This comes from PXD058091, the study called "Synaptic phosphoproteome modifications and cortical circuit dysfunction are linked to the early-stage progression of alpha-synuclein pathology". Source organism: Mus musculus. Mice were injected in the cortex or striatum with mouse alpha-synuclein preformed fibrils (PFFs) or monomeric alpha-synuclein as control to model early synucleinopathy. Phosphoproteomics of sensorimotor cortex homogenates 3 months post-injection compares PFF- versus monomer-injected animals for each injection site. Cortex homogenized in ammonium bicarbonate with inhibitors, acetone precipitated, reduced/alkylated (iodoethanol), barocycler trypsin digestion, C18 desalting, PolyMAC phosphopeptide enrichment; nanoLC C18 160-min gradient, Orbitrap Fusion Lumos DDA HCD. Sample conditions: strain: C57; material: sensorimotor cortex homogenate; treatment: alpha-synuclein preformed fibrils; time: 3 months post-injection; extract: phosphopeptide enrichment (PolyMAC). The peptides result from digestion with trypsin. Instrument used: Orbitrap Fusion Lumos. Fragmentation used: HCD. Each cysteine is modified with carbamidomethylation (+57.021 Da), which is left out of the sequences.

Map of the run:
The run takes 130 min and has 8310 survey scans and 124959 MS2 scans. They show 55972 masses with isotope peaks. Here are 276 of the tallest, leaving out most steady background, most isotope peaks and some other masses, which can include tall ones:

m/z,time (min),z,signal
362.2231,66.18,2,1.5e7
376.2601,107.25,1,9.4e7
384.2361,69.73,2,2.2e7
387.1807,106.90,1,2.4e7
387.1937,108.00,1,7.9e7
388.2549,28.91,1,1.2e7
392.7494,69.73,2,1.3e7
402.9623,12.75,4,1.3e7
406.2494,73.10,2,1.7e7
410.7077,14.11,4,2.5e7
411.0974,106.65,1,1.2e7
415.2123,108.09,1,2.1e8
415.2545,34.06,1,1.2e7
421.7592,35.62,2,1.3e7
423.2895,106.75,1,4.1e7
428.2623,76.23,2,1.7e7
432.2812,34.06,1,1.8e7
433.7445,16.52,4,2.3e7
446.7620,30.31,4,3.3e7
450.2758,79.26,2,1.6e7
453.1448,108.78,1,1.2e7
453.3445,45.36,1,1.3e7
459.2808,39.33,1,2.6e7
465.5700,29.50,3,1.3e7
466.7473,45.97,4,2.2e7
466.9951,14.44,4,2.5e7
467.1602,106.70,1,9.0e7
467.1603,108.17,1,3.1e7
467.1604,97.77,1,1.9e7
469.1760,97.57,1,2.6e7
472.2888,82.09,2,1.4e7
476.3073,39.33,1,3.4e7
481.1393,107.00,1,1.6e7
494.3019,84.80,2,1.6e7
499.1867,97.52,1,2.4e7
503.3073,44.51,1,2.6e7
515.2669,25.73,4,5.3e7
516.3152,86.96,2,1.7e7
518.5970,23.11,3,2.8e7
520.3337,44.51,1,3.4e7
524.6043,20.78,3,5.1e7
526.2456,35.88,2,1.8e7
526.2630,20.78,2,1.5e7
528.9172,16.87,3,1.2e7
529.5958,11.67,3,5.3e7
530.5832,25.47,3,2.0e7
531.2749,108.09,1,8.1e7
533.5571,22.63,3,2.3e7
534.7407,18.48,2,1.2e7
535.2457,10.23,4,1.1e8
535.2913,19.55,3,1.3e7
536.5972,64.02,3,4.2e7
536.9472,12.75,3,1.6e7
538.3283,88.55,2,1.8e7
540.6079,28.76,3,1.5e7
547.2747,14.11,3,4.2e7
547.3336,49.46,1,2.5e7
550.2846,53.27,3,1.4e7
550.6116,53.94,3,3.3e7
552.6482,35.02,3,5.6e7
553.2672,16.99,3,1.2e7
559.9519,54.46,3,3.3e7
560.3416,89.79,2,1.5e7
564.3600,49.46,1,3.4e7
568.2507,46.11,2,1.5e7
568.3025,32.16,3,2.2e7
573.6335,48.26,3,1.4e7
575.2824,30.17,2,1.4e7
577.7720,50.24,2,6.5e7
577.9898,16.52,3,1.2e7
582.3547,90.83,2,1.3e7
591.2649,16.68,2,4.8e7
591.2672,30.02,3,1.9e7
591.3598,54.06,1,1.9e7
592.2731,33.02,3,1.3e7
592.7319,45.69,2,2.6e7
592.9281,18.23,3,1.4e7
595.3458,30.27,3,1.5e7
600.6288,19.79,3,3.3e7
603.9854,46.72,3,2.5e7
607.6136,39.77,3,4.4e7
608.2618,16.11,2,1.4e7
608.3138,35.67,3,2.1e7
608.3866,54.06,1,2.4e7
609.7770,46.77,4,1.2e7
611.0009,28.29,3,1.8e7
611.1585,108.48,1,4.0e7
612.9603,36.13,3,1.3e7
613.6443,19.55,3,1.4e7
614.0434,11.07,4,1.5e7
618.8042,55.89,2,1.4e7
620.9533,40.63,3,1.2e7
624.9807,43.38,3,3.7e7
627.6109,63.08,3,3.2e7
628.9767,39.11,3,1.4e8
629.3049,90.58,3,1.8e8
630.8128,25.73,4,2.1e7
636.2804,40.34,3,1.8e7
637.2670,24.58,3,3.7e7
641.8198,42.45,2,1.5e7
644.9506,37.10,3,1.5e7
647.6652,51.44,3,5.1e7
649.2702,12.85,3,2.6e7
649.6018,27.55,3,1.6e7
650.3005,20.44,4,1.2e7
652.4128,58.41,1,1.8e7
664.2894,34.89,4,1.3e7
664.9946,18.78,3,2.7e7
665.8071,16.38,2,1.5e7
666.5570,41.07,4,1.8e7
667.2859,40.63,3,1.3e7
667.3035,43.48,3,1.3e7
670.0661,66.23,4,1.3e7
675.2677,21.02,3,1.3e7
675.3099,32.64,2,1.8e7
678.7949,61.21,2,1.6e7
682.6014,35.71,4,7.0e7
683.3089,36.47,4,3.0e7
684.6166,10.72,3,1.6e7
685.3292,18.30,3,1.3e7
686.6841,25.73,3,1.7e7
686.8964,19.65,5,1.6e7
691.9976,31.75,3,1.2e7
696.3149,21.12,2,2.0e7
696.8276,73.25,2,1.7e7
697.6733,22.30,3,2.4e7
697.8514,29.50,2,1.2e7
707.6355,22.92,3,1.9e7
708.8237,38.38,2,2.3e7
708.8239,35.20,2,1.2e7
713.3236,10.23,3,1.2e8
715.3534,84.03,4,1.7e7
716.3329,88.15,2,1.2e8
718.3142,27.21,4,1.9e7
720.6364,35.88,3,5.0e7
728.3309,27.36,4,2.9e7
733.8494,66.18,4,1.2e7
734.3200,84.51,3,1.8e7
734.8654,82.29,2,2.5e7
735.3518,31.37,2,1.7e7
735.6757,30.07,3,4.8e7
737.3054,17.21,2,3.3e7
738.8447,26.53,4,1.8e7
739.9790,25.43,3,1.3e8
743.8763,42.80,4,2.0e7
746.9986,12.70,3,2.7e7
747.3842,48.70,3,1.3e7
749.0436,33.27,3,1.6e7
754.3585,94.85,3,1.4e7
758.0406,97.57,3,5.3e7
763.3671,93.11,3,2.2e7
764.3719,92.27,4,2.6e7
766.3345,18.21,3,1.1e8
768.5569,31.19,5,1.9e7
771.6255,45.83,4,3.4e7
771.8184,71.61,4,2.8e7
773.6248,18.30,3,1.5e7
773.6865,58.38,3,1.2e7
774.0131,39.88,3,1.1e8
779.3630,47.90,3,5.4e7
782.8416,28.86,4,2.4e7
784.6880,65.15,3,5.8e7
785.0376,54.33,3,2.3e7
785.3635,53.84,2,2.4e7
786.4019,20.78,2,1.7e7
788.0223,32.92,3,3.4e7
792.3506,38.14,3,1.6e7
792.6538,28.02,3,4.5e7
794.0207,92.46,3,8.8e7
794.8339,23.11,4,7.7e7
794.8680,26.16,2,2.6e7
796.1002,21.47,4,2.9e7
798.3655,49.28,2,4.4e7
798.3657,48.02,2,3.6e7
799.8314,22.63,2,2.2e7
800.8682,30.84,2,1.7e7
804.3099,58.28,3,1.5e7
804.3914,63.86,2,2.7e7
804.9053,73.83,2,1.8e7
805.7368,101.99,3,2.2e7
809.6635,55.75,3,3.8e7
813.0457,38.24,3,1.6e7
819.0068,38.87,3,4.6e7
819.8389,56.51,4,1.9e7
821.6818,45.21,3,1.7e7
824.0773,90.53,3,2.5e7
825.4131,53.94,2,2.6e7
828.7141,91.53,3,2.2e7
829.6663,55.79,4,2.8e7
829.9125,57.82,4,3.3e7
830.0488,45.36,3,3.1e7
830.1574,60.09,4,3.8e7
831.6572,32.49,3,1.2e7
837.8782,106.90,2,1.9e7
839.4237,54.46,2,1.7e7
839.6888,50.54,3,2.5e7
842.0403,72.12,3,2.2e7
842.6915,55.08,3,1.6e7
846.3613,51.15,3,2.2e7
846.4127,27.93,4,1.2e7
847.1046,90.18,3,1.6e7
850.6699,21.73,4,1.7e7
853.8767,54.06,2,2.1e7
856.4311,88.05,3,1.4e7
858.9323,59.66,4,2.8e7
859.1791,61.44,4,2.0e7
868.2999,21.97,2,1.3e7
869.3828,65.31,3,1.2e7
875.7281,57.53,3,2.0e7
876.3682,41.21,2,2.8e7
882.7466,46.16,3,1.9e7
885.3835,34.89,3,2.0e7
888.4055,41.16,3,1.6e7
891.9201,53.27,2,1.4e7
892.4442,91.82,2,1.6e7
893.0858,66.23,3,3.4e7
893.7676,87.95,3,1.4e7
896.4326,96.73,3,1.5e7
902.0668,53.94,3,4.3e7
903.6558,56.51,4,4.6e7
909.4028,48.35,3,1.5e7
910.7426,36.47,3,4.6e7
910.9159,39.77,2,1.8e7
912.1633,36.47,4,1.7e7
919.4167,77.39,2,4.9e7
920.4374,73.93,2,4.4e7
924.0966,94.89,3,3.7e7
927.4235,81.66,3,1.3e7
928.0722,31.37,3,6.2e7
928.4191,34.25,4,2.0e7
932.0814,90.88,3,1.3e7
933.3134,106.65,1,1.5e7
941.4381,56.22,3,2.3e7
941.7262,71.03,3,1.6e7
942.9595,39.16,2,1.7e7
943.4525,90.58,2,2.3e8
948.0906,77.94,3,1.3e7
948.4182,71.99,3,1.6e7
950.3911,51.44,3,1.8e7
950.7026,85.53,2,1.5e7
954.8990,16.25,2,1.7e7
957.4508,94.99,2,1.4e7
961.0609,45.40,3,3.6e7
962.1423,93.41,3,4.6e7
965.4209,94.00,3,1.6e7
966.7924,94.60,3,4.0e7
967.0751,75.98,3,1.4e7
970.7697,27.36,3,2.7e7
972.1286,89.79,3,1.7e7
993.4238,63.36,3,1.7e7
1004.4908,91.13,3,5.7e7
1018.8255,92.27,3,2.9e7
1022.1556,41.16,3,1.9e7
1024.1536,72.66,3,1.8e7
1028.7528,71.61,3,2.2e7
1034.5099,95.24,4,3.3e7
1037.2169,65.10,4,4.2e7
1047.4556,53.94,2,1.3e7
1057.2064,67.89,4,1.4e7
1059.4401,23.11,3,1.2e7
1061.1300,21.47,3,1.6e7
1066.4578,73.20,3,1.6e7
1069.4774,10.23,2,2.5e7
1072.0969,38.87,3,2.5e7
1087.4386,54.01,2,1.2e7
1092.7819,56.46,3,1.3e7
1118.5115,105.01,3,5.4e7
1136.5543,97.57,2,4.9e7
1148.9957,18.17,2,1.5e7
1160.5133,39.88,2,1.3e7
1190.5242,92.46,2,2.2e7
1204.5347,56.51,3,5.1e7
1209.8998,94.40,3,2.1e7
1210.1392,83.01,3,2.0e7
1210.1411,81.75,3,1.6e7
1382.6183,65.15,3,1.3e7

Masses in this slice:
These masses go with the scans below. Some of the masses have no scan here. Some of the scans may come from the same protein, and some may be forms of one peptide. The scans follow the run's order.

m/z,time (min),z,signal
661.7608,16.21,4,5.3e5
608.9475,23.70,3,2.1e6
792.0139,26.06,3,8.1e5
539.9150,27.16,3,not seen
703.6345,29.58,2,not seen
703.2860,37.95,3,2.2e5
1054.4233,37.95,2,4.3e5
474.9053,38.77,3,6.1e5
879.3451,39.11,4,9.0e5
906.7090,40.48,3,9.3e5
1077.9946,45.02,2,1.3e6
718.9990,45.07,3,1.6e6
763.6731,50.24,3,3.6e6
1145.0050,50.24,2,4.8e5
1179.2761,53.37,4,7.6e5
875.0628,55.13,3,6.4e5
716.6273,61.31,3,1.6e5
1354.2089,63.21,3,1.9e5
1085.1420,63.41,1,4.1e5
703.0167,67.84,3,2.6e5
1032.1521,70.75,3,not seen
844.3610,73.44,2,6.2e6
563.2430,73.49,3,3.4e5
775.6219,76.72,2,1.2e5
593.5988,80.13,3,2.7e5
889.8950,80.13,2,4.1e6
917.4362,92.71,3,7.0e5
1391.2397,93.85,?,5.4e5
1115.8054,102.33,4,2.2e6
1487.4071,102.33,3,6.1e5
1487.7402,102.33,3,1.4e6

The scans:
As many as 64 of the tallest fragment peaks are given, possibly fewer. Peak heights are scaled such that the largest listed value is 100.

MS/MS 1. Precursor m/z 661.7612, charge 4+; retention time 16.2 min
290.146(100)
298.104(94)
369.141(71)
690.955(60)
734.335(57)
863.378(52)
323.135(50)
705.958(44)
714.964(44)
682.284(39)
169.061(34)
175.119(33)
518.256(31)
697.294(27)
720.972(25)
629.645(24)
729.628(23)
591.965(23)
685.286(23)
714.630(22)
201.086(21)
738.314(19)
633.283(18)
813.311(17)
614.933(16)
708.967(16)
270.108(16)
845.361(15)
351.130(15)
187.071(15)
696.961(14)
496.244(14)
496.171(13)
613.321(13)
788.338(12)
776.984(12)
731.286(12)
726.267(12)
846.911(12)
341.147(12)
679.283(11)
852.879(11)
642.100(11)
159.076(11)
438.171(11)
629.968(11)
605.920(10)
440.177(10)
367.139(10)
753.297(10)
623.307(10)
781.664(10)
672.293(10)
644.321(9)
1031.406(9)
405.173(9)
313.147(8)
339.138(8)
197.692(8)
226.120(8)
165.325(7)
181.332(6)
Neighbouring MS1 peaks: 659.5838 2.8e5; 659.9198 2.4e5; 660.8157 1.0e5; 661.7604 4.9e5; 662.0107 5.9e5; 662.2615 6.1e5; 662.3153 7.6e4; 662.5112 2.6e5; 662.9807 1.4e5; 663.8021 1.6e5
Fragment matches: 175.119 y1; 290.146 y2; 405.173 y3; 518.256 y4; 633.283 y5; 734.335 y6; 863.378 y7; 496.244 y8^2; 731.286 y12^2; 729.628 y19^3; 753.297 y20^3; 776.984 y21^3; 187.071 b2; 845.361 y7-H2O; 169.061 b2-H2O; 298.104 b3-H2O; 369.141 b4-H2O; 440.177 b5-H2O; 159.076 a2; 201.086 EA internal; 367.139 GGDH internal
Suggested sequence: EGEAAGGDHETES[Phospho]TSDKETDIDDR - 45% / EGEAAGGDHETESTS[Phospho]DKETDIDDR - 25% / EGEAAGGDHETEST[Phospho]SDKETDIDDR - 15% / EGEAAGGDHET[Phospho]ESTSDKETDIDDR - 15%
Too few site-determining ions to place the modification firmly.
Protein: Phosphatidate cytidylyltransferase 1 (Cds1, P98191)

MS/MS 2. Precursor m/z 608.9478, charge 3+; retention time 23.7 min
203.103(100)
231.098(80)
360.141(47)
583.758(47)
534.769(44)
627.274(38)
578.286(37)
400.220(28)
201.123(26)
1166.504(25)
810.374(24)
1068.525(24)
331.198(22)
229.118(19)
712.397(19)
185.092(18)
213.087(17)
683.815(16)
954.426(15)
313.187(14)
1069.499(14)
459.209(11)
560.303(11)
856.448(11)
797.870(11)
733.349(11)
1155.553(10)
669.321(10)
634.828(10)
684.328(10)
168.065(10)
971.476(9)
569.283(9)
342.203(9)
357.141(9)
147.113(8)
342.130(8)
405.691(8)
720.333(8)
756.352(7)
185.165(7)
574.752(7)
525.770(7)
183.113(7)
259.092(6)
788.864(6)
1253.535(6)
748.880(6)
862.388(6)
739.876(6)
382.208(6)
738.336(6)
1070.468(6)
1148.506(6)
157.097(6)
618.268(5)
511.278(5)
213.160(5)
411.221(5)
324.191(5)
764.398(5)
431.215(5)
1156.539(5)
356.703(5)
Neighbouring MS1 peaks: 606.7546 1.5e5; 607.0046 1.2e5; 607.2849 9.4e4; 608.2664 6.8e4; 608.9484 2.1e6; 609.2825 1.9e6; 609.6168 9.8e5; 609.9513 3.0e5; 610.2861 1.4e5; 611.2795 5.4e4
Fragment matches: 147.113 y1; 331.198 y3; 810.374 y7; 405.691 y7^2; 954.426 y9; 1166.504 y11; 583.758 y11^2; 1253.535 y12; 627.274 y12^2; 683.815 y13^2; 733.349 y14^2; 797.870 y15^2; 862.388 y16^2; 231.098 b2; 360.141 b3; 459.209 b4; 313.187 y3-H2O; 157.097 y3-H2O^2; 400.220 y4-H3PO4; 712.397 y7-H3PO4; 356.703 y7-H3PO4^2; 856.448 y9-H3PO4; 971.476 y10-H3PO4; 1068.525 y11-H3PO4; 1148.506 y11-H2O; 534.769 y11-H3PO4^2; 574.752 y11-H2O^2; 1155.553 y12-H3PO4; 578.286 y12-H3PO4^2; 618.268 y12-H2O^2; 634.828 y13-H3PO4^2; 748.880 y15-H3PO4^2; 788.864 y15-H2O^2; 213.087 b2-H2O; 342.130 b3-H2O; 203.103 a2; 431.215 a4; 183.113 LS-H2O internal; 185.092 SP internal; 185.165 VL-CO internal; 201.123 LS internal; 213.160 VL internal; 229.118 EV internal; 259.092 EE internal; 324.191 EVL-H2O internal; 342.203 EVL internal; 357.141 SPDG internal
Suggested sequence: TEEVLSPDGSPSKS[Phospho]PSK - 90% / TEEVLSPDGSPSKSPS[Phospho]K - 5%
Too few site-determining ions to place the modification firmly.
Protein: Gamma-adducin (Add3, Q9QYB5)

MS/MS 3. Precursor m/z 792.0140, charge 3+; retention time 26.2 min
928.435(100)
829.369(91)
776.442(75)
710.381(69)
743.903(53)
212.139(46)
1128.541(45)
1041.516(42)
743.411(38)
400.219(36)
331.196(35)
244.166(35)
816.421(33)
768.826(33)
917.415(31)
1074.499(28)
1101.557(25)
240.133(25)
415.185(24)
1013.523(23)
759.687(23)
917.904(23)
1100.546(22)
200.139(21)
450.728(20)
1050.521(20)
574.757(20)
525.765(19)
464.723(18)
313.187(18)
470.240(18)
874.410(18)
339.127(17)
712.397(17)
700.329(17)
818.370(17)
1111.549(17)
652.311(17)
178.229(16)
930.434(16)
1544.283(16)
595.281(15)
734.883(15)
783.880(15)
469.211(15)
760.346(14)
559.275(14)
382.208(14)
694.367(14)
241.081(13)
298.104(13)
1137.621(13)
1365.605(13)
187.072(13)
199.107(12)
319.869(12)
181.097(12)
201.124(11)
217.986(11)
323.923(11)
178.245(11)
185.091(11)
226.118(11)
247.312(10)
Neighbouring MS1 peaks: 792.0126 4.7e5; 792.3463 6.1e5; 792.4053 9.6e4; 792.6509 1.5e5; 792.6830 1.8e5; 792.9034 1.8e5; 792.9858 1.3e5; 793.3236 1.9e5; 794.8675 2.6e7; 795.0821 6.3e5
Fragment matches: 331.196 y3; 185.091 b2; 470.240 b4; 700.329 b6; 829.369 b7; 415.185 b7^2; 928.435 b8; 464.723 b8^2; 1041.516 b9; 1128.541 b10; 313.187 y3-H2O; 400.219 y4-H3PO4; 712.397 y7-H3PO4; 574.757 y11-H3PO4^2; 1013.523 a9
Suggested sequence: SPERTEEVLSPDGS[Phospho]PSKS[Phospho]PSK - 80% / SPERTEEVLSPDGS[Phospho]PSKSPS[Phospho]K - 10%
Too few site-determining ions to place the modification firmly.
Protein: Gamma-adducin (Add3, Q9QYB5)

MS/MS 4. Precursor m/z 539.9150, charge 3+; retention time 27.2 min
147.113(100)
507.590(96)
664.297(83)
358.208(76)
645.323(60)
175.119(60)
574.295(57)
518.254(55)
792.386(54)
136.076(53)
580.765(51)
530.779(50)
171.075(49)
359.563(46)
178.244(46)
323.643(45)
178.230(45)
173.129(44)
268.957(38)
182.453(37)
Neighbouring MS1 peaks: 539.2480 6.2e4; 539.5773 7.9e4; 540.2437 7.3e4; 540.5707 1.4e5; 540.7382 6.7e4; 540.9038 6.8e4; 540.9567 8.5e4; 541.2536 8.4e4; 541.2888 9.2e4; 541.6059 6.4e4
Fragment matches: none made
Suggested sequence: no confident match

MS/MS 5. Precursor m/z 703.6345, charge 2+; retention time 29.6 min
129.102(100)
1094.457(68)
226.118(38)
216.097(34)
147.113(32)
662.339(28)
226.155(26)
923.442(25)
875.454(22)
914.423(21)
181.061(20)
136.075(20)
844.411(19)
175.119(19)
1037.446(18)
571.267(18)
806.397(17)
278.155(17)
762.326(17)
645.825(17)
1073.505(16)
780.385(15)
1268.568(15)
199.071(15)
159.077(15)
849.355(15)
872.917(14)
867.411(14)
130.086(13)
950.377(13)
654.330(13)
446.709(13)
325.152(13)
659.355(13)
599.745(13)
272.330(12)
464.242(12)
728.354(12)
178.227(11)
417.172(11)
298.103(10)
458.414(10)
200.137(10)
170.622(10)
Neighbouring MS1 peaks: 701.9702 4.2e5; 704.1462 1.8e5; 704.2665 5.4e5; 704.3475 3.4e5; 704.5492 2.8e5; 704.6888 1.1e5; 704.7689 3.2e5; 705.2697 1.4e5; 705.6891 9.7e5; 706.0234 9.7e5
Fragment matches: none made
Suggested sequence: unknown

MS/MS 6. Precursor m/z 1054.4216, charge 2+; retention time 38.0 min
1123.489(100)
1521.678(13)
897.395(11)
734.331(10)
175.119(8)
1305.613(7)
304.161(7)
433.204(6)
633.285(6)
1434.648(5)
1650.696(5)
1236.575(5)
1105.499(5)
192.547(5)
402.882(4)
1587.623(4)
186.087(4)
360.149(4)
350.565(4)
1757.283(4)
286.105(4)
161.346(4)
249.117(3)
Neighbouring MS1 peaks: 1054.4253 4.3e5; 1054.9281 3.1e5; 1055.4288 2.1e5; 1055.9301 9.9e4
Fragment matches: 175.119 y1; 304.161 y2; 433.204 y3; 633.285 y5; 734.331 y6; 897.395 y7; 1123.489 y9; 1236.575 y10; 360.149 b4; 1434.648 y12-H3PO4; 1521.678 y13-H3PO4; 186.087 GQ internal
Suggested sequence: SSGQESES[Phospho]IPEYTAEEER - 80% / SSGQES[Phospho]ESIPEYTAEEER - 20%
Too few site-determining ions to place the modification firmly.
Protein: Protein prune homolog 2 (Prune2, Q52KR3)

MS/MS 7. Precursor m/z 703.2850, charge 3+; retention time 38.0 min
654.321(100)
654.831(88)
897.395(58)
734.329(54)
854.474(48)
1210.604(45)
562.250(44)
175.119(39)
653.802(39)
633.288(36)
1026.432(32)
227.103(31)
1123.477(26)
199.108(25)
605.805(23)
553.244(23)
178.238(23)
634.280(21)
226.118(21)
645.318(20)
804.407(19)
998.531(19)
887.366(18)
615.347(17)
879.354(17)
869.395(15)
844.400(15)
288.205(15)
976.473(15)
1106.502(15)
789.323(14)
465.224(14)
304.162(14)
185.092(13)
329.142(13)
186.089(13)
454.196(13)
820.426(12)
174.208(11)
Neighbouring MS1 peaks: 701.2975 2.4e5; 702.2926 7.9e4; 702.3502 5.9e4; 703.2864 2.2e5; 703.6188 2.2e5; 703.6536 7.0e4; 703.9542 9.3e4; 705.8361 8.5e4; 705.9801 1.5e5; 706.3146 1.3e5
Fragment matches: 175.119 y1; 304.162 y2; 562.250 y4; 633.288 y5; 734.329 y6; 897.395 y7; 1026.432 y8; 1123.477 y9; 553.244 y9-H2O^2; 887.366 b9-H3PO4
Suggested sequence: SSGQESES[Phospho]IPEYTAEEER - 35% / S[Phospho]SGQESESIPEYTAEEER - 20% / SSGQES[Phospho]ESIPEYTAEEER - 15% / SS[Phospho]GQESESIPEYTAEEER - 15%
Too few site-determining ions to place the modification firmly.
Protein: Protein prune homolog 2 (Prune2, Q52KR3)

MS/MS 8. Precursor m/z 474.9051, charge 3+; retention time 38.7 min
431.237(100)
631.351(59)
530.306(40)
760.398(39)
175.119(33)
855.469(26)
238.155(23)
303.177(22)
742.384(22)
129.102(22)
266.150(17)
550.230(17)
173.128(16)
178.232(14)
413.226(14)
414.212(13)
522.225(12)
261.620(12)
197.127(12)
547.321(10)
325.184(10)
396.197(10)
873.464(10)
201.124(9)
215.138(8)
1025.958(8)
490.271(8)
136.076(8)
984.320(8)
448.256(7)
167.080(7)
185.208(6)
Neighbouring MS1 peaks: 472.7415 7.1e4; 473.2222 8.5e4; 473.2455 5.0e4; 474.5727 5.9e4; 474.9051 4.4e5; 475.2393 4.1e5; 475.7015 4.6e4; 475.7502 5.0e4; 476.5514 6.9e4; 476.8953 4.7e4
Fragment matches: 175.119 y1; 303.177 y2; 431.237 y3; 530.306 y4; 631.351 y5; 760.398 y6; 550.230 b5; 413.226 y3-H2O; 414.212 y3-NH3; 742.384 y6-H2O; 855.469 y7-H2O; 173.128 TV-CO internal; 197.127 PV internal; 201.124 TV internal
Suggested sequence: VSS[Phospho]PVLETVQQR - 75% / VS[Phospho]SPVLETVQQR - 25%
Too few site-determining ions to place the modification firmly.
Protein: Serine/arginine repetitive matrix protein 2 (Srrm2, Q8BTI8)

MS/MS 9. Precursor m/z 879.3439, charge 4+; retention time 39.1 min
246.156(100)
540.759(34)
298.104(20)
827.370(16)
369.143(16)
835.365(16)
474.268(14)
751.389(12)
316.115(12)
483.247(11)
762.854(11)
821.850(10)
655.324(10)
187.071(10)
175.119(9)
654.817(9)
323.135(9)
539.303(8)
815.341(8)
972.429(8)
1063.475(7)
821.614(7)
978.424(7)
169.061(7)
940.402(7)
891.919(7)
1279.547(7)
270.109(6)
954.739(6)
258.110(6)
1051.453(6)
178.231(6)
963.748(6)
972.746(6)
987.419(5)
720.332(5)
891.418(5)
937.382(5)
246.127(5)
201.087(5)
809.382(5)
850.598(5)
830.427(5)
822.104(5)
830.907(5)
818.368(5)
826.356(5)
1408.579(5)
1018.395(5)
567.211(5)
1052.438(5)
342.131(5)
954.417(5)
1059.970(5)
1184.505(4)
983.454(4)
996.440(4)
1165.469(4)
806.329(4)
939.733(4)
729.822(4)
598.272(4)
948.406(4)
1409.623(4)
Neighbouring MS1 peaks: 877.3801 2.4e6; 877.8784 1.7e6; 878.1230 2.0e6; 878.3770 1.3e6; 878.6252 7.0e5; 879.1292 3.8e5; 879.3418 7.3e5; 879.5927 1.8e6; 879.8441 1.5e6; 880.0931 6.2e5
Fragment matches: 175.119 y1; 246.156 y2; 474.268 y4; 809.382 y7; 483.247 y8^2; 540.759 y9^2; 598.272 y10^2; 654.817 y11^2; 762.854 y13^2; 827.370 y14^2; 891.418 y15^2; 187.071 b2; 316.115 b3; 1063.475 y9-NH3; 818.368 y14-H2O^2; 983.454 y17-H3PO4^2; 169.061 b2-H2O; 298.104 b3-H2O; 369.143 b4-H2O; 201.087 EA internal; 258.110 GEA internal; 655.324 y11^2+i; 891.919 y15^2+i
Suggested sequence: EGEAAGGDHETES[Phospho]TS[Phospho]DKETDIDDRYGDLDAR - 30% / EGEAAGGDHET[Phospho]ESTS[Phospho]DKETDIDDRYGDLDAR - 25% / EGEAAGGDHETEST[Phospho]S[Phospho]DKETDIDDRYGDLDAR - 20% / EGEAAGGDHET[Phospho]ES[Phospho]TSDKETDIDDRYGDLDAR - 5%
Too few site-determining ions to place the modification firmly.
Protein: Phosphatidate cytidylyltransferase 1 (Cds1, P98191), if the peptide is right

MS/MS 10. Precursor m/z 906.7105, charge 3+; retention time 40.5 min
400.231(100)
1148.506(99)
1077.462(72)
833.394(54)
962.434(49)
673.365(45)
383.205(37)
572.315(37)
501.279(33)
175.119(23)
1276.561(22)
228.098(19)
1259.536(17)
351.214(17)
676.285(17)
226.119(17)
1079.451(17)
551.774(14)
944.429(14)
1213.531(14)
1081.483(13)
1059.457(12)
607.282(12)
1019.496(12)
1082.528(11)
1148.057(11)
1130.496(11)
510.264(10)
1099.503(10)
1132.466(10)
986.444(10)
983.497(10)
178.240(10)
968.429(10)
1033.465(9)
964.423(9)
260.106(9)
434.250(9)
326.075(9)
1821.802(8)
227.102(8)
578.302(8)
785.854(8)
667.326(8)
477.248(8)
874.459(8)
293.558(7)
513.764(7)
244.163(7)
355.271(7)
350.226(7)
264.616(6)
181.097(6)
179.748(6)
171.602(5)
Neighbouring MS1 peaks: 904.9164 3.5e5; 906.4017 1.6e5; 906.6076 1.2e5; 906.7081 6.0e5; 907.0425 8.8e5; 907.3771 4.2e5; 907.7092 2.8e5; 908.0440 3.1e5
Fragment matches: 175.119 y1; 400.231 y3; 501.279 y4; 572.315 y5; 673.365 y6; 833.394 y7; 962.434 y8; 1077.462 y9; 1148.506 y10; 1276.561 y11; 326.075 b3; 676.285 b6; 383.205 y3-NH3; 944.429 y8-H2O; 1059.457 y9-H2O; 1130.496 y10-H2O; 1259.536 y11-NH3; 228.098 b3-H3PO4; 578.302 b6-H3PO4; 1099.503 b11-H3PO4; 1213.531 b12-H3PO4; 226.119 PQ internal; 260.106 MQ internal; 351.214 PPR internal
Suggested sequence: SGT[Phospho]PPRPGS[Phospho]VTNMQADECTATPQR - 60% / SGT[Phospho]PPRPGSVT[Phospho]NMQADECTATPQR - 20% / S[Phospho]GTPPRPGS[Phospho]VTNMQADECTATPQR - 10%
Too few site-determining ions to place the modification firmly.
Protein: Serine/arginine repetitive matrix protein 2 (Srrm2, Q8BTI8)

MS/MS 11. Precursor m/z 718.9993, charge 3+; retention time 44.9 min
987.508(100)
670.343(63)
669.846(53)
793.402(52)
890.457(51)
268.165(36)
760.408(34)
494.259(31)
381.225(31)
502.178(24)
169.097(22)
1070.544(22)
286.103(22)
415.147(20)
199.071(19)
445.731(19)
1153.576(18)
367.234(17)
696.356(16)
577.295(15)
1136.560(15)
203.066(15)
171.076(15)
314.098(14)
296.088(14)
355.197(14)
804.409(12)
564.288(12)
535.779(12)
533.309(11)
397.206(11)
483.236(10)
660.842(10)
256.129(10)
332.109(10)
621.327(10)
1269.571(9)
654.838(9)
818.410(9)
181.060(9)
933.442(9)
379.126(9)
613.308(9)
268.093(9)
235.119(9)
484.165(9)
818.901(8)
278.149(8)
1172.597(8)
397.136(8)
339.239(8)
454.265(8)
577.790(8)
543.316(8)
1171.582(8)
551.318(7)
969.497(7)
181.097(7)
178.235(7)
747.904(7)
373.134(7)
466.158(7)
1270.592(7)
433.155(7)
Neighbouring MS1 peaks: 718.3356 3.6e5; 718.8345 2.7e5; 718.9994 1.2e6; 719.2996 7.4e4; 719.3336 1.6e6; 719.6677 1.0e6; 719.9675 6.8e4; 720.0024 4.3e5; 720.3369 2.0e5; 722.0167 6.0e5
Fragment matches: 381.225 y3; 696.356 y6; 793.402 y7; 397.206 y7^2; 890.457 y8; 445.731 y8^2; 987.508 y9; 494.259 y9^2; 1269.571 y11; 818.410 y15^2; 332.109 b3; 433.155 b4; 969.497 y9-H2O; 1070.544 y10-H3PO4; 535.779 y10-H3PO4^2; 199.071 b2-H2O; 314.098 b3-H2O; 415.147 b4-H2O; 502.178 b5-H2O; 169.097 PA internal; 203.066 SD internal; 235.119 PH internal; 256.129 SPA internal; 268.165 PAV internal; 355.197 SPAV internal; 367.234 PAVV internal
Suggested sequence: [Acetyl]-SSDTSPAVVTT[Phospho]PPPPSMPHK - 98%
Protein: Gamma-adducin (Add3, Q9QYB5)

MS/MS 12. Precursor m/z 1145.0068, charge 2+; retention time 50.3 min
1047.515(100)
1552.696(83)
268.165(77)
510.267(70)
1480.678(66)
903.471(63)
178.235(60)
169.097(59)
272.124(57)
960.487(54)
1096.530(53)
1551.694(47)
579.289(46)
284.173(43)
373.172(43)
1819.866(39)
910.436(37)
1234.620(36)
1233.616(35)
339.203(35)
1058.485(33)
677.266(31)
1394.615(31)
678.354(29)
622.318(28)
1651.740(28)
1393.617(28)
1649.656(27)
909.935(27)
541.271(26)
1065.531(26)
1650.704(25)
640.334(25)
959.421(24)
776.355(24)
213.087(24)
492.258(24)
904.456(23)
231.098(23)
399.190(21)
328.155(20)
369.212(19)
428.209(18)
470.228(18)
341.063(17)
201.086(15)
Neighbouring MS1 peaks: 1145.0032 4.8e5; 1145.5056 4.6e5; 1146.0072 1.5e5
Fragment matches: 284.173 y2; 510.267 y4; 677.266 y5; 1058.485 y9; 1649.656 y14; 272.124 b3; 373.172 b4; 470.228 b5; 541.271 b6; 640.334 b7; 492.258 y4-H2O; 579.289 y5-H3PO4; 678.354 y6-H3PO4; 903.471 y8-H3PO4; 960.487 y9-H3PO4; 1047.515 y10-H3PO4; 1233.616 y11-H3PO4; 1393.617 y12-H3PO4; 1480.678 y13-H3PO4; 1551.694 y14-H3PO4; 776.355 y14-H3PO4^2; 909.935 y17-H3PO4^2; 622.318 b7-H2O; 169.097 PA internal; 201.086 AE internal; 213.087 ET-H2O internal; 231.098 ET internal; 268.165 PAV internal; 339.203 PAVA internal; 369.212 TPAV internal; 399.190 AETP internal; 910.436 y17-H3PO4^2+i; 1234.620 y11-H3PO4+i; 1394.615 y12-H3PO4+i; 1552.696 y14-H3PO4+i
Suggested sequence: AAETPAVASCWSGPQVS[Phospho]PEHK - 99%
Protein: Serine/arginine repetitive matrix protein 2 (Srrm2, Q8BTI8)

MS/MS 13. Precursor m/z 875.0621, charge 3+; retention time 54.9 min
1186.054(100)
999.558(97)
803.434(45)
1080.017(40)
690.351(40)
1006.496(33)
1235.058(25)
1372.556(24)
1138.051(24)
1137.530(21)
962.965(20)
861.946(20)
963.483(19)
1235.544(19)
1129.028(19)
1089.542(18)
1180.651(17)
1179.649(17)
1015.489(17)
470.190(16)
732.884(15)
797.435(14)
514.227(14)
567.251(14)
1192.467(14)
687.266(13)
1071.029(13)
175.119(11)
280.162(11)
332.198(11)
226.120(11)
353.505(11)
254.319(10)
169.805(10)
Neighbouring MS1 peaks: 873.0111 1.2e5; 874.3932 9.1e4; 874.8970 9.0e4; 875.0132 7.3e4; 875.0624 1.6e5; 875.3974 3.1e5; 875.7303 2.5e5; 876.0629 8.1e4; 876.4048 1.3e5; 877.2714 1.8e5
Fragment matches: 175.119 y1; 690.351 y8; 803.434 y9; 999.558 y11; 1235.058 y23^2; 514.227 b5; 1179.649 y13-H3PO4; 861.946 y17-H3PO4^2; 962.965 y19-H3PO4^2; 1006.496 y20-H3PO4^2; 1080.017 y21-H3PO4^2; 1137.530 y22-H3PO4^2; 1186.054 y23-H3PO4^2; 1180.651 y13-H3PO4+i
Suggested sequence: GPPDFSSDEEREPT[Phospho]PVLGSGASVGR - 95%
Protein: Lamina-associated polypeptide 2, isoforms alpha/zeta (Tmpo, Q61033)

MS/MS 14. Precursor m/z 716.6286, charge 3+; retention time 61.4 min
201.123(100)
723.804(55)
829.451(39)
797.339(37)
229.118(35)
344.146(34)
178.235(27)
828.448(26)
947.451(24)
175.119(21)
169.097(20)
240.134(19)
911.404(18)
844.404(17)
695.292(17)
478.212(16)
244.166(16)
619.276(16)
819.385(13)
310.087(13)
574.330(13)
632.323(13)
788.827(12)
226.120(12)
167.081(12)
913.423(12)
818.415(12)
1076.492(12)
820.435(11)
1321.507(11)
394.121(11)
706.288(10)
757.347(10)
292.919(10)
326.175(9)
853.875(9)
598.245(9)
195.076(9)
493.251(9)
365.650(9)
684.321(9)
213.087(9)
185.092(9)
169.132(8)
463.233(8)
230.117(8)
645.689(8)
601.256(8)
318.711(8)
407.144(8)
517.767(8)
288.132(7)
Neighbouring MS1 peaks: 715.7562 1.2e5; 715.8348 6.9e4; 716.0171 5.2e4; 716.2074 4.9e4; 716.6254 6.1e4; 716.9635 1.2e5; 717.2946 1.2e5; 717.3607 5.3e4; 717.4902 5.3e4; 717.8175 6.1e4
Fragment matches: 175.119 y1; 574.330 y5; 818.415 y7; 947.451 y8; 1076.492 y9; 229.118 b2; 344.146 b3; 695.292 y12-H3PO4^2; 723.804 y13-H3PO4^2; 797.339 y14-H3PO4^2; 853.875 y15-H3PO4^2; 911.404 y16-H3PO4^2; 201.123 a2
Suggested sequence: DIDLFGS[Phospho]DEEEEDKEAAR - 99%
Protein: Elongation factor 1-delta (Eef1d, P57776)

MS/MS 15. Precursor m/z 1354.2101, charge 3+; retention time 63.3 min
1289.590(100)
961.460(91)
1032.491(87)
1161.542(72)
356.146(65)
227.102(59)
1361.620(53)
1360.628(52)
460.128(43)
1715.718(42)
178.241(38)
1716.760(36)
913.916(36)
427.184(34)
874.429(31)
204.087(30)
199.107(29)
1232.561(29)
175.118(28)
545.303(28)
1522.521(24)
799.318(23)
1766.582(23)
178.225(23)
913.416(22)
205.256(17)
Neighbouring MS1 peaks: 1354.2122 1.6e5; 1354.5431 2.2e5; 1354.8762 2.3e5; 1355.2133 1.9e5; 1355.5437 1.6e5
Fragment matches: 175.118 y1; 545.303 y4; 874.429 y7; 961.460 y8; 1032.491 y9; 1161.542 y10; 1232.561 y11; 1289.590 y12; 1360.628 y13; 913.416 y17-H2O^2; 199.107 PE-CO internal; 227.102 PE internal; 356.146 PEE internal; 427.184 PEEA internal; 913.916 y17-H2O^2+i
Suggested sequence: [Acetyl]-MDGDGDPESVSHPEEAS[Phospho]PEEQPEEAGAEASAEEEQLR - 60% / [Acetyl]-MDGDGDPESVS[Phospho]HPEEASPEEQPEEAGAEASAEEEQLR - 15% / [Acetyl]-MDGDGDPES[Phospho]VSHPEEASPEEQPEEAGAEASAEEEQLR - 15%
Too few site-determining ions to place the modification firmly.
Protein: F-box only protein 2 (Fbxo2, Q80UW2)

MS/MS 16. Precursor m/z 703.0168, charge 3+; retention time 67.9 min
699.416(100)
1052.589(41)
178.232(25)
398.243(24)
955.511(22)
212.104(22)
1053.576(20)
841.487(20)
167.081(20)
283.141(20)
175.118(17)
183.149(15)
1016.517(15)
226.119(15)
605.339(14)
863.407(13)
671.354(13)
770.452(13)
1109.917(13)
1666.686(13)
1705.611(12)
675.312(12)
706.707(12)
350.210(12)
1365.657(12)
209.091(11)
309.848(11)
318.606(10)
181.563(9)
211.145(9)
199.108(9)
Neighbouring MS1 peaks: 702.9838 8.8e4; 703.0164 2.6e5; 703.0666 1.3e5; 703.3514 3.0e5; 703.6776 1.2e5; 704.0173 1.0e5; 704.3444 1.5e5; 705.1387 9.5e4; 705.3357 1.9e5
Fragment matches: 175.118 y1; 699.416 y6; 350.210 y6^2; 770.452 y7; 841.487 y8; 1052.589 y10; 212.104 b3-H3PO4; 283.141 PNA internal
Suggested sequence: AAS[Phospho]LNYLNQPNAAPLQVSR - 60% / AASLNY[Phospho]LNQPNAAPLQVSR - 30%
Too few site-determining ions to place the modification firmly.
Protein: Kinesin light chain 4 (Klc4, Q9DBS5)

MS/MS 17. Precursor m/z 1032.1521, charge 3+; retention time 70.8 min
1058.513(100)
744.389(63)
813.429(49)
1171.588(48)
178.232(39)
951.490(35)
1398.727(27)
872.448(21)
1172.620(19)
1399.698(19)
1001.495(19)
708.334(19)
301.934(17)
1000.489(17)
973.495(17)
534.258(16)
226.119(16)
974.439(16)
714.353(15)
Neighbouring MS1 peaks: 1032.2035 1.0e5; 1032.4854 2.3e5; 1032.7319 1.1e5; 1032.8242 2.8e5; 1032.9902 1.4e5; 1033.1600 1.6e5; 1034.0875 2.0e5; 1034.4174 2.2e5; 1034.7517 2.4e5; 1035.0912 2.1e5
Fragment matches: 534.258 y4; 744.389 y6; 872.448 y7; 1001.495 y8; 1058.513 y9; 1171.588 y10; 1398.727 y13; 714.353 b6; 813.429 b7; 1000.489 y20-H3PO4^2; 226.119 QP internal
Suggested sequence: KPSLCQVPSTS[Phospho]STDGAGGLLGEQPLTEER - 30% / KPSLCQVPSTSS[Phospho]TDGAGGLLGEQPLTEER - 20% / KPSLCQVPS[Phospho]TSSTDGAGGLLGEQPLTEER - 10% / KPSLCQVPST[Phospho]SSTDGAGGLLGEQPLTEER - 10%
Too few site-determining ions to place the modification firmly.
Protein: Rho GTPase-activating protein 39 (Arhgap39, P59281), if the peptide is right

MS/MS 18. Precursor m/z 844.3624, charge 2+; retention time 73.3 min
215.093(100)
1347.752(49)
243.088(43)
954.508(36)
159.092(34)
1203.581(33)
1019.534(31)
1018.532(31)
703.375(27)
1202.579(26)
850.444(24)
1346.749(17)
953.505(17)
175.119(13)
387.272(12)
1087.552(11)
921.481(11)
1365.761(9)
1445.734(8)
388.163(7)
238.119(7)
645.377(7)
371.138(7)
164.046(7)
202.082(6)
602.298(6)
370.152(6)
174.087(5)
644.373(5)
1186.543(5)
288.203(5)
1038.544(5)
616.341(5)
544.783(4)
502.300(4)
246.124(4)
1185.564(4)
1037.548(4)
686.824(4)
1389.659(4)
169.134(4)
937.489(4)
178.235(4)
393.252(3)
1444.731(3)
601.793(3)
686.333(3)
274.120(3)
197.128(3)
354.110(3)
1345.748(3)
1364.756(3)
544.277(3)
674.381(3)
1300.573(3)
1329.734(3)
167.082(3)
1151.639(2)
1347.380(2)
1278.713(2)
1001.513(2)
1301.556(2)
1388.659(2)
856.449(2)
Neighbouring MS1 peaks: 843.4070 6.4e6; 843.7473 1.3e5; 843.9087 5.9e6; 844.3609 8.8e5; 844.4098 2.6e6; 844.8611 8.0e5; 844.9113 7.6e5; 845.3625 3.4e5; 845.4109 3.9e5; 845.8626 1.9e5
Fragment matches: 175.119 y1; 288.203 y2; 387.272 y3; 502.300 y4; 616.341 y5; 703.375 y6; 850.444 y7; 921.481 y8; 1018.532 y9; 202.082 b2; 388.163 b3; 1001.513 y9-NH3; 1087.552 y10-H3PO4; 544.277 y10-H3PO4^2; 1202.579 y11-H3PO4; 601.793 y11-H3PO4^2; 1388.659 y12-H3PO4; 370.152 b3-H2O; 371.138 b3-NH3; 174.087 a2; 159.092 imm W; 1019.534 y9+i; 1203.581 y11-H3PO4+i; 1389.659 y12-H3PO4+i
Suggested sequence: NSWDS[Phospho]PAFSNDVIR - 99%
Protein: IQ motif and SEC7 domain-containing protein 1 (Iqsec1, Q8R0S2)

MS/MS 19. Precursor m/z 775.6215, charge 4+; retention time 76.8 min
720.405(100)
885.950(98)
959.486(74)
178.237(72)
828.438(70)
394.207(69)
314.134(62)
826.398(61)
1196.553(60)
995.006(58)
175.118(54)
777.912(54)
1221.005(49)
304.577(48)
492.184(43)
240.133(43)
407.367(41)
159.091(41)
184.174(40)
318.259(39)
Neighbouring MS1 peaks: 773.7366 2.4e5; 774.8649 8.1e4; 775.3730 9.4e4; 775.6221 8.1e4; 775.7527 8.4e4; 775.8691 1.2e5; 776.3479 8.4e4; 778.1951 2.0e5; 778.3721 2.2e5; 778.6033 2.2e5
Fragment matches: 175.118 y1; 720.405 y12^2; 777.912 y13^2; 828.438 y14^2; 885.950 y15^2; 959.486 y16^2; 995.006 y17^2; 492.184 b4-H2O; 314.134 PTD internal
Suggested sequence: S[Phospho]LQTLPTDSSAFDTDTFCPPRPKPLAR as its M+1 isotope - 65% / SLQT[Phospho]LPTDSSAFDTDTFCPPRPKPLAR as its M+1 isotope - 15%
Too few site-determining ions to place the modification firmly.
Protein: Mitochondrial dynamics protein MID51 (Mief1, Q8BGV8), if the peptide is right

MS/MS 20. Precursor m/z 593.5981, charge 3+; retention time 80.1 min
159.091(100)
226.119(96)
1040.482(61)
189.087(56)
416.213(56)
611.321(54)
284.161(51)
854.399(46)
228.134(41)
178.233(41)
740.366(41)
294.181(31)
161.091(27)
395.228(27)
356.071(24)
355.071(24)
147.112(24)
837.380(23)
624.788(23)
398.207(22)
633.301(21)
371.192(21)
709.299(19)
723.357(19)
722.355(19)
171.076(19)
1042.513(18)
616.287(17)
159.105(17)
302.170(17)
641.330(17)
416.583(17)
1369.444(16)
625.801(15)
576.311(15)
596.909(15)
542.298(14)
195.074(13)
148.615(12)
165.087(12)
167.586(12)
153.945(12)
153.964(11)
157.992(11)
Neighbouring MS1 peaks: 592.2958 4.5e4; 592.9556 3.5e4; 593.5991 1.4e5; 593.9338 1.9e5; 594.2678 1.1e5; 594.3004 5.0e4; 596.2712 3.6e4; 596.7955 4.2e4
Fragment matches: 147.112 y1; 294.181 y2; 395.228 y3; 542.298 y4; 709.299 y5; 189.087 b2; 302.170 b3; 416.213 b4; 641.330 b6; 611.321 y5-H3PO4; 740.366 y6-H3PO4; 854.399 y7-H3PO4; 1040.482 y8-H3PO4; 633.301 y10-H3PO4^2; 837.380 y13-H2O^2; 171.076 b2-H2O; 284.161 b3-H2O; 398.207 b4-H2O; 161.091 a2; 226.119 PQ internal; 228.134 LN internal; 159.091 imm W
Suggested sequence: STLNPQWNES[Phospho]FTFK - 98%
Protein: Protein kinase C (Prkca, Q4VA93)

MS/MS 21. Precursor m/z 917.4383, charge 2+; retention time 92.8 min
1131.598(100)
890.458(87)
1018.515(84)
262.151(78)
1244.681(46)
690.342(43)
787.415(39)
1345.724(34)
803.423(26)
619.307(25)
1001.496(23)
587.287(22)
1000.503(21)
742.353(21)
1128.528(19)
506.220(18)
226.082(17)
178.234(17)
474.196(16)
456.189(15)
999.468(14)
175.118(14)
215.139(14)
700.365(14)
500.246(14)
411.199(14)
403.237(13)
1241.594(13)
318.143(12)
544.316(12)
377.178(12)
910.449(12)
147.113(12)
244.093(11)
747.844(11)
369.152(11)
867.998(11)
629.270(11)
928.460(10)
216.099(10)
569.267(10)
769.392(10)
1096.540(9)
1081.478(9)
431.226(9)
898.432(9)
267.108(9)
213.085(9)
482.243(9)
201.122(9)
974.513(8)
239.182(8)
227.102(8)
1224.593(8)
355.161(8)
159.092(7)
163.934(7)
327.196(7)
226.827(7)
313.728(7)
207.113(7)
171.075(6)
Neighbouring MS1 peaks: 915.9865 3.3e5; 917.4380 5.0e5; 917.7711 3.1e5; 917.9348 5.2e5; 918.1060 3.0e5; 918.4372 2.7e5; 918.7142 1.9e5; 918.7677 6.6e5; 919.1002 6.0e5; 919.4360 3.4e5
Fragment matches: 175.118 y1; 262.151 y2; 377.178 y3; 506.220 y4; 619.307 y5; 690.342 y6; 803.423 y7; 890.458 y8; 1018.515 y9; 1131.598 y10; 1244.681 y11; 1345.724 y12; 1000.503 y9-H2O; 1001.496 y9-NH3; 244.093 b3-H3PO4; 201.122 SL internal; 215.139 TL internal; 216.099 QS internal
Suggested sequence: SS[Phospho]SFTLLQSLAIEDSR - 35% / S[Phospho]SSFTLLQSLAIEDSR - 30% / SSS[Phospho]FTLLQSLAIEDSR - 30%
Too few site-determining ions to place the modification firmly.
Protein: HECT domain E3 ubiquitin protein ligase 4 (Hectd4, E9Q2E4)

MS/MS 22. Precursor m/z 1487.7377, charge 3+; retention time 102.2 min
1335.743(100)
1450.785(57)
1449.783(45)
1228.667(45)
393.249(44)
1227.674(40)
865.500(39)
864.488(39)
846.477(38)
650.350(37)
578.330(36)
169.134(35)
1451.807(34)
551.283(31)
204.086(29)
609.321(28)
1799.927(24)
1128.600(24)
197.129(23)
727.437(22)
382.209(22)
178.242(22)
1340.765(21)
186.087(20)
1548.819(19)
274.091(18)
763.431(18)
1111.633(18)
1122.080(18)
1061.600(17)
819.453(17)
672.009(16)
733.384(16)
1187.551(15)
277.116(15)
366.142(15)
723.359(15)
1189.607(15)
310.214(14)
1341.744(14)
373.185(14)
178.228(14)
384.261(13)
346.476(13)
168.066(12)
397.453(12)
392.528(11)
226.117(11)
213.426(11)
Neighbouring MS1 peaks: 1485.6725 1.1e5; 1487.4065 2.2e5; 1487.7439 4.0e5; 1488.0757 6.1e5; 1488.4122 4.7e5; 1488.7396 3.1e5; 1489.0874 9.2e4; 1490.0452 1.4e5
Fragment matches: 727.437 y7; 864.488 y8; 1335.743 y12; 1449.783 y13; 186.087 b2; 382.209 b4; 846.477 y8-H2O; 578.330 b6-H3PO4; 1128.600 b11-H3PO4; 1227.674 b12-H3PO4; 1340.765 b13-H3PO4; 310.214 PVL internal; 373.185 PQF internal; 551.283 PPDQL internal; 650.350 PPDQLV internal; 1228.667 b12-H3PO4+i; 1450.785 y13+i
Suggested sequence: GQPVLT[Phospho]PPDQLVIANIDQSDFEGFSYVNPQFVHPILQSAV as its M+1 isotope - 85%
Protein: Protein kinase C (Prkca, Q4VA93)

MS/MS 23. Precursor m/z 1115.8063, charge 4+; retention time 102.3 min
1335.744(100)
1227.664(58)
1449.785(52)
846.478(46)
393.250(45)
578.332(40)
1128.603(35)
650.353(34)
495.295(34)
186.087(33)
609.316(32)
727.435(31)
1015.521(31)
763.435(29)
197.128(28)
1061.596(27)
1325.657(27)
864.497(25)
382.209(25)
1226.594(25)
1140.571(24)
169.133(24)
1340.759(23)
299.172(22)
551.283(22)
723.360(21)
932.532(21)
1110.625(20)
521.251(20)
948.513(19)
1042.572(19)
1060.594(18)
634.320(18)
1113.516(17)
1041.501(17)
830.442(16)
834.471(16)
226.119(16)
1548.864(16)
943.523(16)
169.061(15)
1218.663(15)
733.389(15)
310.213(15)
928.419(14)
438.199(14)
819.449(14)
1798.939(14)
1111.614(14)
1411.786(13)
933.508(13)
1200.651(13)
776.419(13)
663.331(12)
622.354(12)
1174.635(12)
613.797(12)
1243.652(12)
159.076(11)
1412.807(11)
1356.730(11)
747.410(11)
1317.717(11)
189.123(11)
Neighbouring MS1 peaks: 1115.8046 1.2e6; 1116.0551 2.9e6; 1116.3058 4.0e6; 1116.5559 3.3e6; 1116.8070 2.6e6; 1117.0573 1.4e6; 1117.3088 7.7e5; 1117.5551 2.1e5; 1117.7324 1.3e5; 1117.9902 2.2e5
Fragment matches: 189.123 y2; 727.435 y7; 864.497 y8; 1110.625 y10; 1335.744 y12; 1449.785 y13; 1548.864 y14; 1798.939 y16; 186.087 b2; 382.209 b4; 495.295 b5; 1113.516 b10; 1226.594 b11; 1325.657 b12; 846.478 y8-H2O; 1317.717 y12-H2O; 169.061 b2-NH3; 578.332 b6-H3PO4; 1015.521 b10-H3PO4; 1128.603 b11-H3PO4; 1227.664 b12-H3PO4; 1340.759 b13-H3PO4; 1411.786 b14-H3PO4; 159.076 SA internal; 169.133 PV-CO internal; 197.128 PV internal; 226.119 QP internal; 299.172 IAN internal; 310.213 PVL internal; 438.199 PPDQ internal; 551.283 PPDQL internal; 609.316 PQFVH internal; 650.353 PPDQLV internal
Suggested sequence: GQPVLT[Phospho]PPDQLVIANIDQSDFEGFSYVNPQFVHPILQSAV - 90%
Protein: Protein kinase C (Prkca, Q4VA93)

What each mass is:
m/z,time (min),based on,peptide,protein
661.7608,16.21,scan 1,EGEAAGGDHETES[Phospho]TSDKETDIDDR (site uncertain),Cds1
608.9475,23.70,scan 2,TEEVLSPDGSPSKS[Phospho]PSK (site uncertain),Add3
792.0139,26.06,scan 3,SPERTEEVLSPDGS[Phospho]PSKS[Phospho]PSK (site uncertain),Add3
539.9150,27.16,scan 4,unlabelled,-
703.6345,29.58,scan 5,unlabelled,-
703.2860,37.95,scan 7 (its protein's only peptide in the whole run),SSGQESES[Phospho]IPEYTAEEER (site uncertain),Prune2 (rests on one peptide)
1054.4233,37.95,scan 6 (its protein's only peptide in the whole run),SSGQESES[Phospho]IPEYTAEEER (site uncertain),Prune2 (rests on one peptide)
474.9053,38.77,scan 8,VSS[Phospho]PVLETVQQR (site uncertain),Srrm2
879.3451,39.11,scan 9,EGEAAGGDHETES[Phospho]TS[Phospho]DKETDIDDRYGDLDAR (only a guess),"Cds1, if the peptide is right"
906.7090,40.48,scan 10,SGT[Phospho]PPRPGS[Phospho]VTNMQADECTATPQR (site uncertain),Srrm2
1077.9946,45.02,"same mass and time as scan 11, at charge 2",[Acetyl]-SSDTSPAVVTT[Phospho]PPPPSMPHK,Add3
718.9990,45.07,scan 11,[Acetyl]-SSDTSPAVVTT[Phospho]PPPPSMPHK,Add3
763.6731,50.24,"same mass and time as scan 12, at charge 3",AAETPAVASCWSGPQVS[Phospho]PEHK,Srrm2
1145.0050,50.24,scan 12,AAETPAVASCWSGPQVS[Phospho]PEHK,Srrm2
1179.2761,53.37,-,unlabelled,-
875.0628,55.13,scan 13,GPPDFSSDEEREPT[Phospho]PVLGSGASVGR,Tmpo
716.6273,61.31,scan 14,DIDLFGS[Phospho]DEEEEDKEAAR,Eef1d
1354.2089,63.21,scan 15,[Acetyl]-MDGDGDPESVSHPEEAS[Phospho]PEEQPEEAGAEASAEEEQLR (site uncertain),Fbxo2
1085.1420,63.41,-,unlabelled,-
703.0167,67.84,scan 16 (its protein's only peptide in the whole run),AAS[Phospho]LNYLNQPNAAPLQVSR (site uncertain),Klc4 (rests on one peptide)
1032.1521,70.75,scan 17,KPSLCQVPSTS[Phospho]STDGAGGLLGEQPLTEER (only a guess),"Arhgap39, if the peptide is right"
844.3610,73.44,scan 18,NSWDS[Phospho]PAFSNDVIR,Iqsec1
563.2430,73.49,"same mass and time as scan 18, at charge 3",NSWDS[Phospho]PAFSNDVIR,Iqsec1
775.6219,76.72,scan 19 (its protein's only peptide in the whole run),S[Phospho]LQTLPTDSSAFDTDTFCPPRPKPLAR as its M+1 isotope (uncertain),"Mief1, if the peptide is right (rests on one peptide)"
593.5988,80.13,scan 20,STLNPQWNES[Phospho]FTFK,Prkca
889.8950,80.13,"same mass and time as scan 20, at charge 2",STLNPQWNES[Phospho]FTFK,Prkca
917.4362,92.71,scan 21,SS[Phospho]SFTLLQSLAIEDSR (site uncertain),Hectd4
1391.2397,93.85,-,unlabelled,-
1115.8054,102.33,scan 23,GQPVLT[Phospho]PPDQLVIANIDQSDFEGFSYVNPQFVHPILQSAV,Prkca
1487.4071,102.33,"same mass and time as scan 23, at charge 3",GQPVLT[Phospho]PPDQLVIANIDQSDFEGFSYVNPQFVHPILQSAV,Prkca
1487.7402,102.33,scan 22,GQPVLT[Phospho]PPDQLVIANIDQSDFEGFSYVNPQFVHPILQSAV as its M+1 isotope,Prkca

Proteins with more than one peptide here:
- Scans 2, 3 and 11: 3 peptides of Gamma-adducin (Add3, Q9QYB5). These scans cover residues 2-21 and 664-684 of its 706 residues.
- Scans 8, 10 and 12: 3 peptides of Serine/arginine repetitive matrix protein 2 (Srrm2, Q8BTI8). These scans cover residues 821-844, 1253-1273 and 1358-1369 of its 2703 residues.
- Scans 20, 22 and 23: 2 peptides of Protein kinase C (Prkca, Q4VA93). These scans cover residues 217-230 and 633-672 of its 672 residues.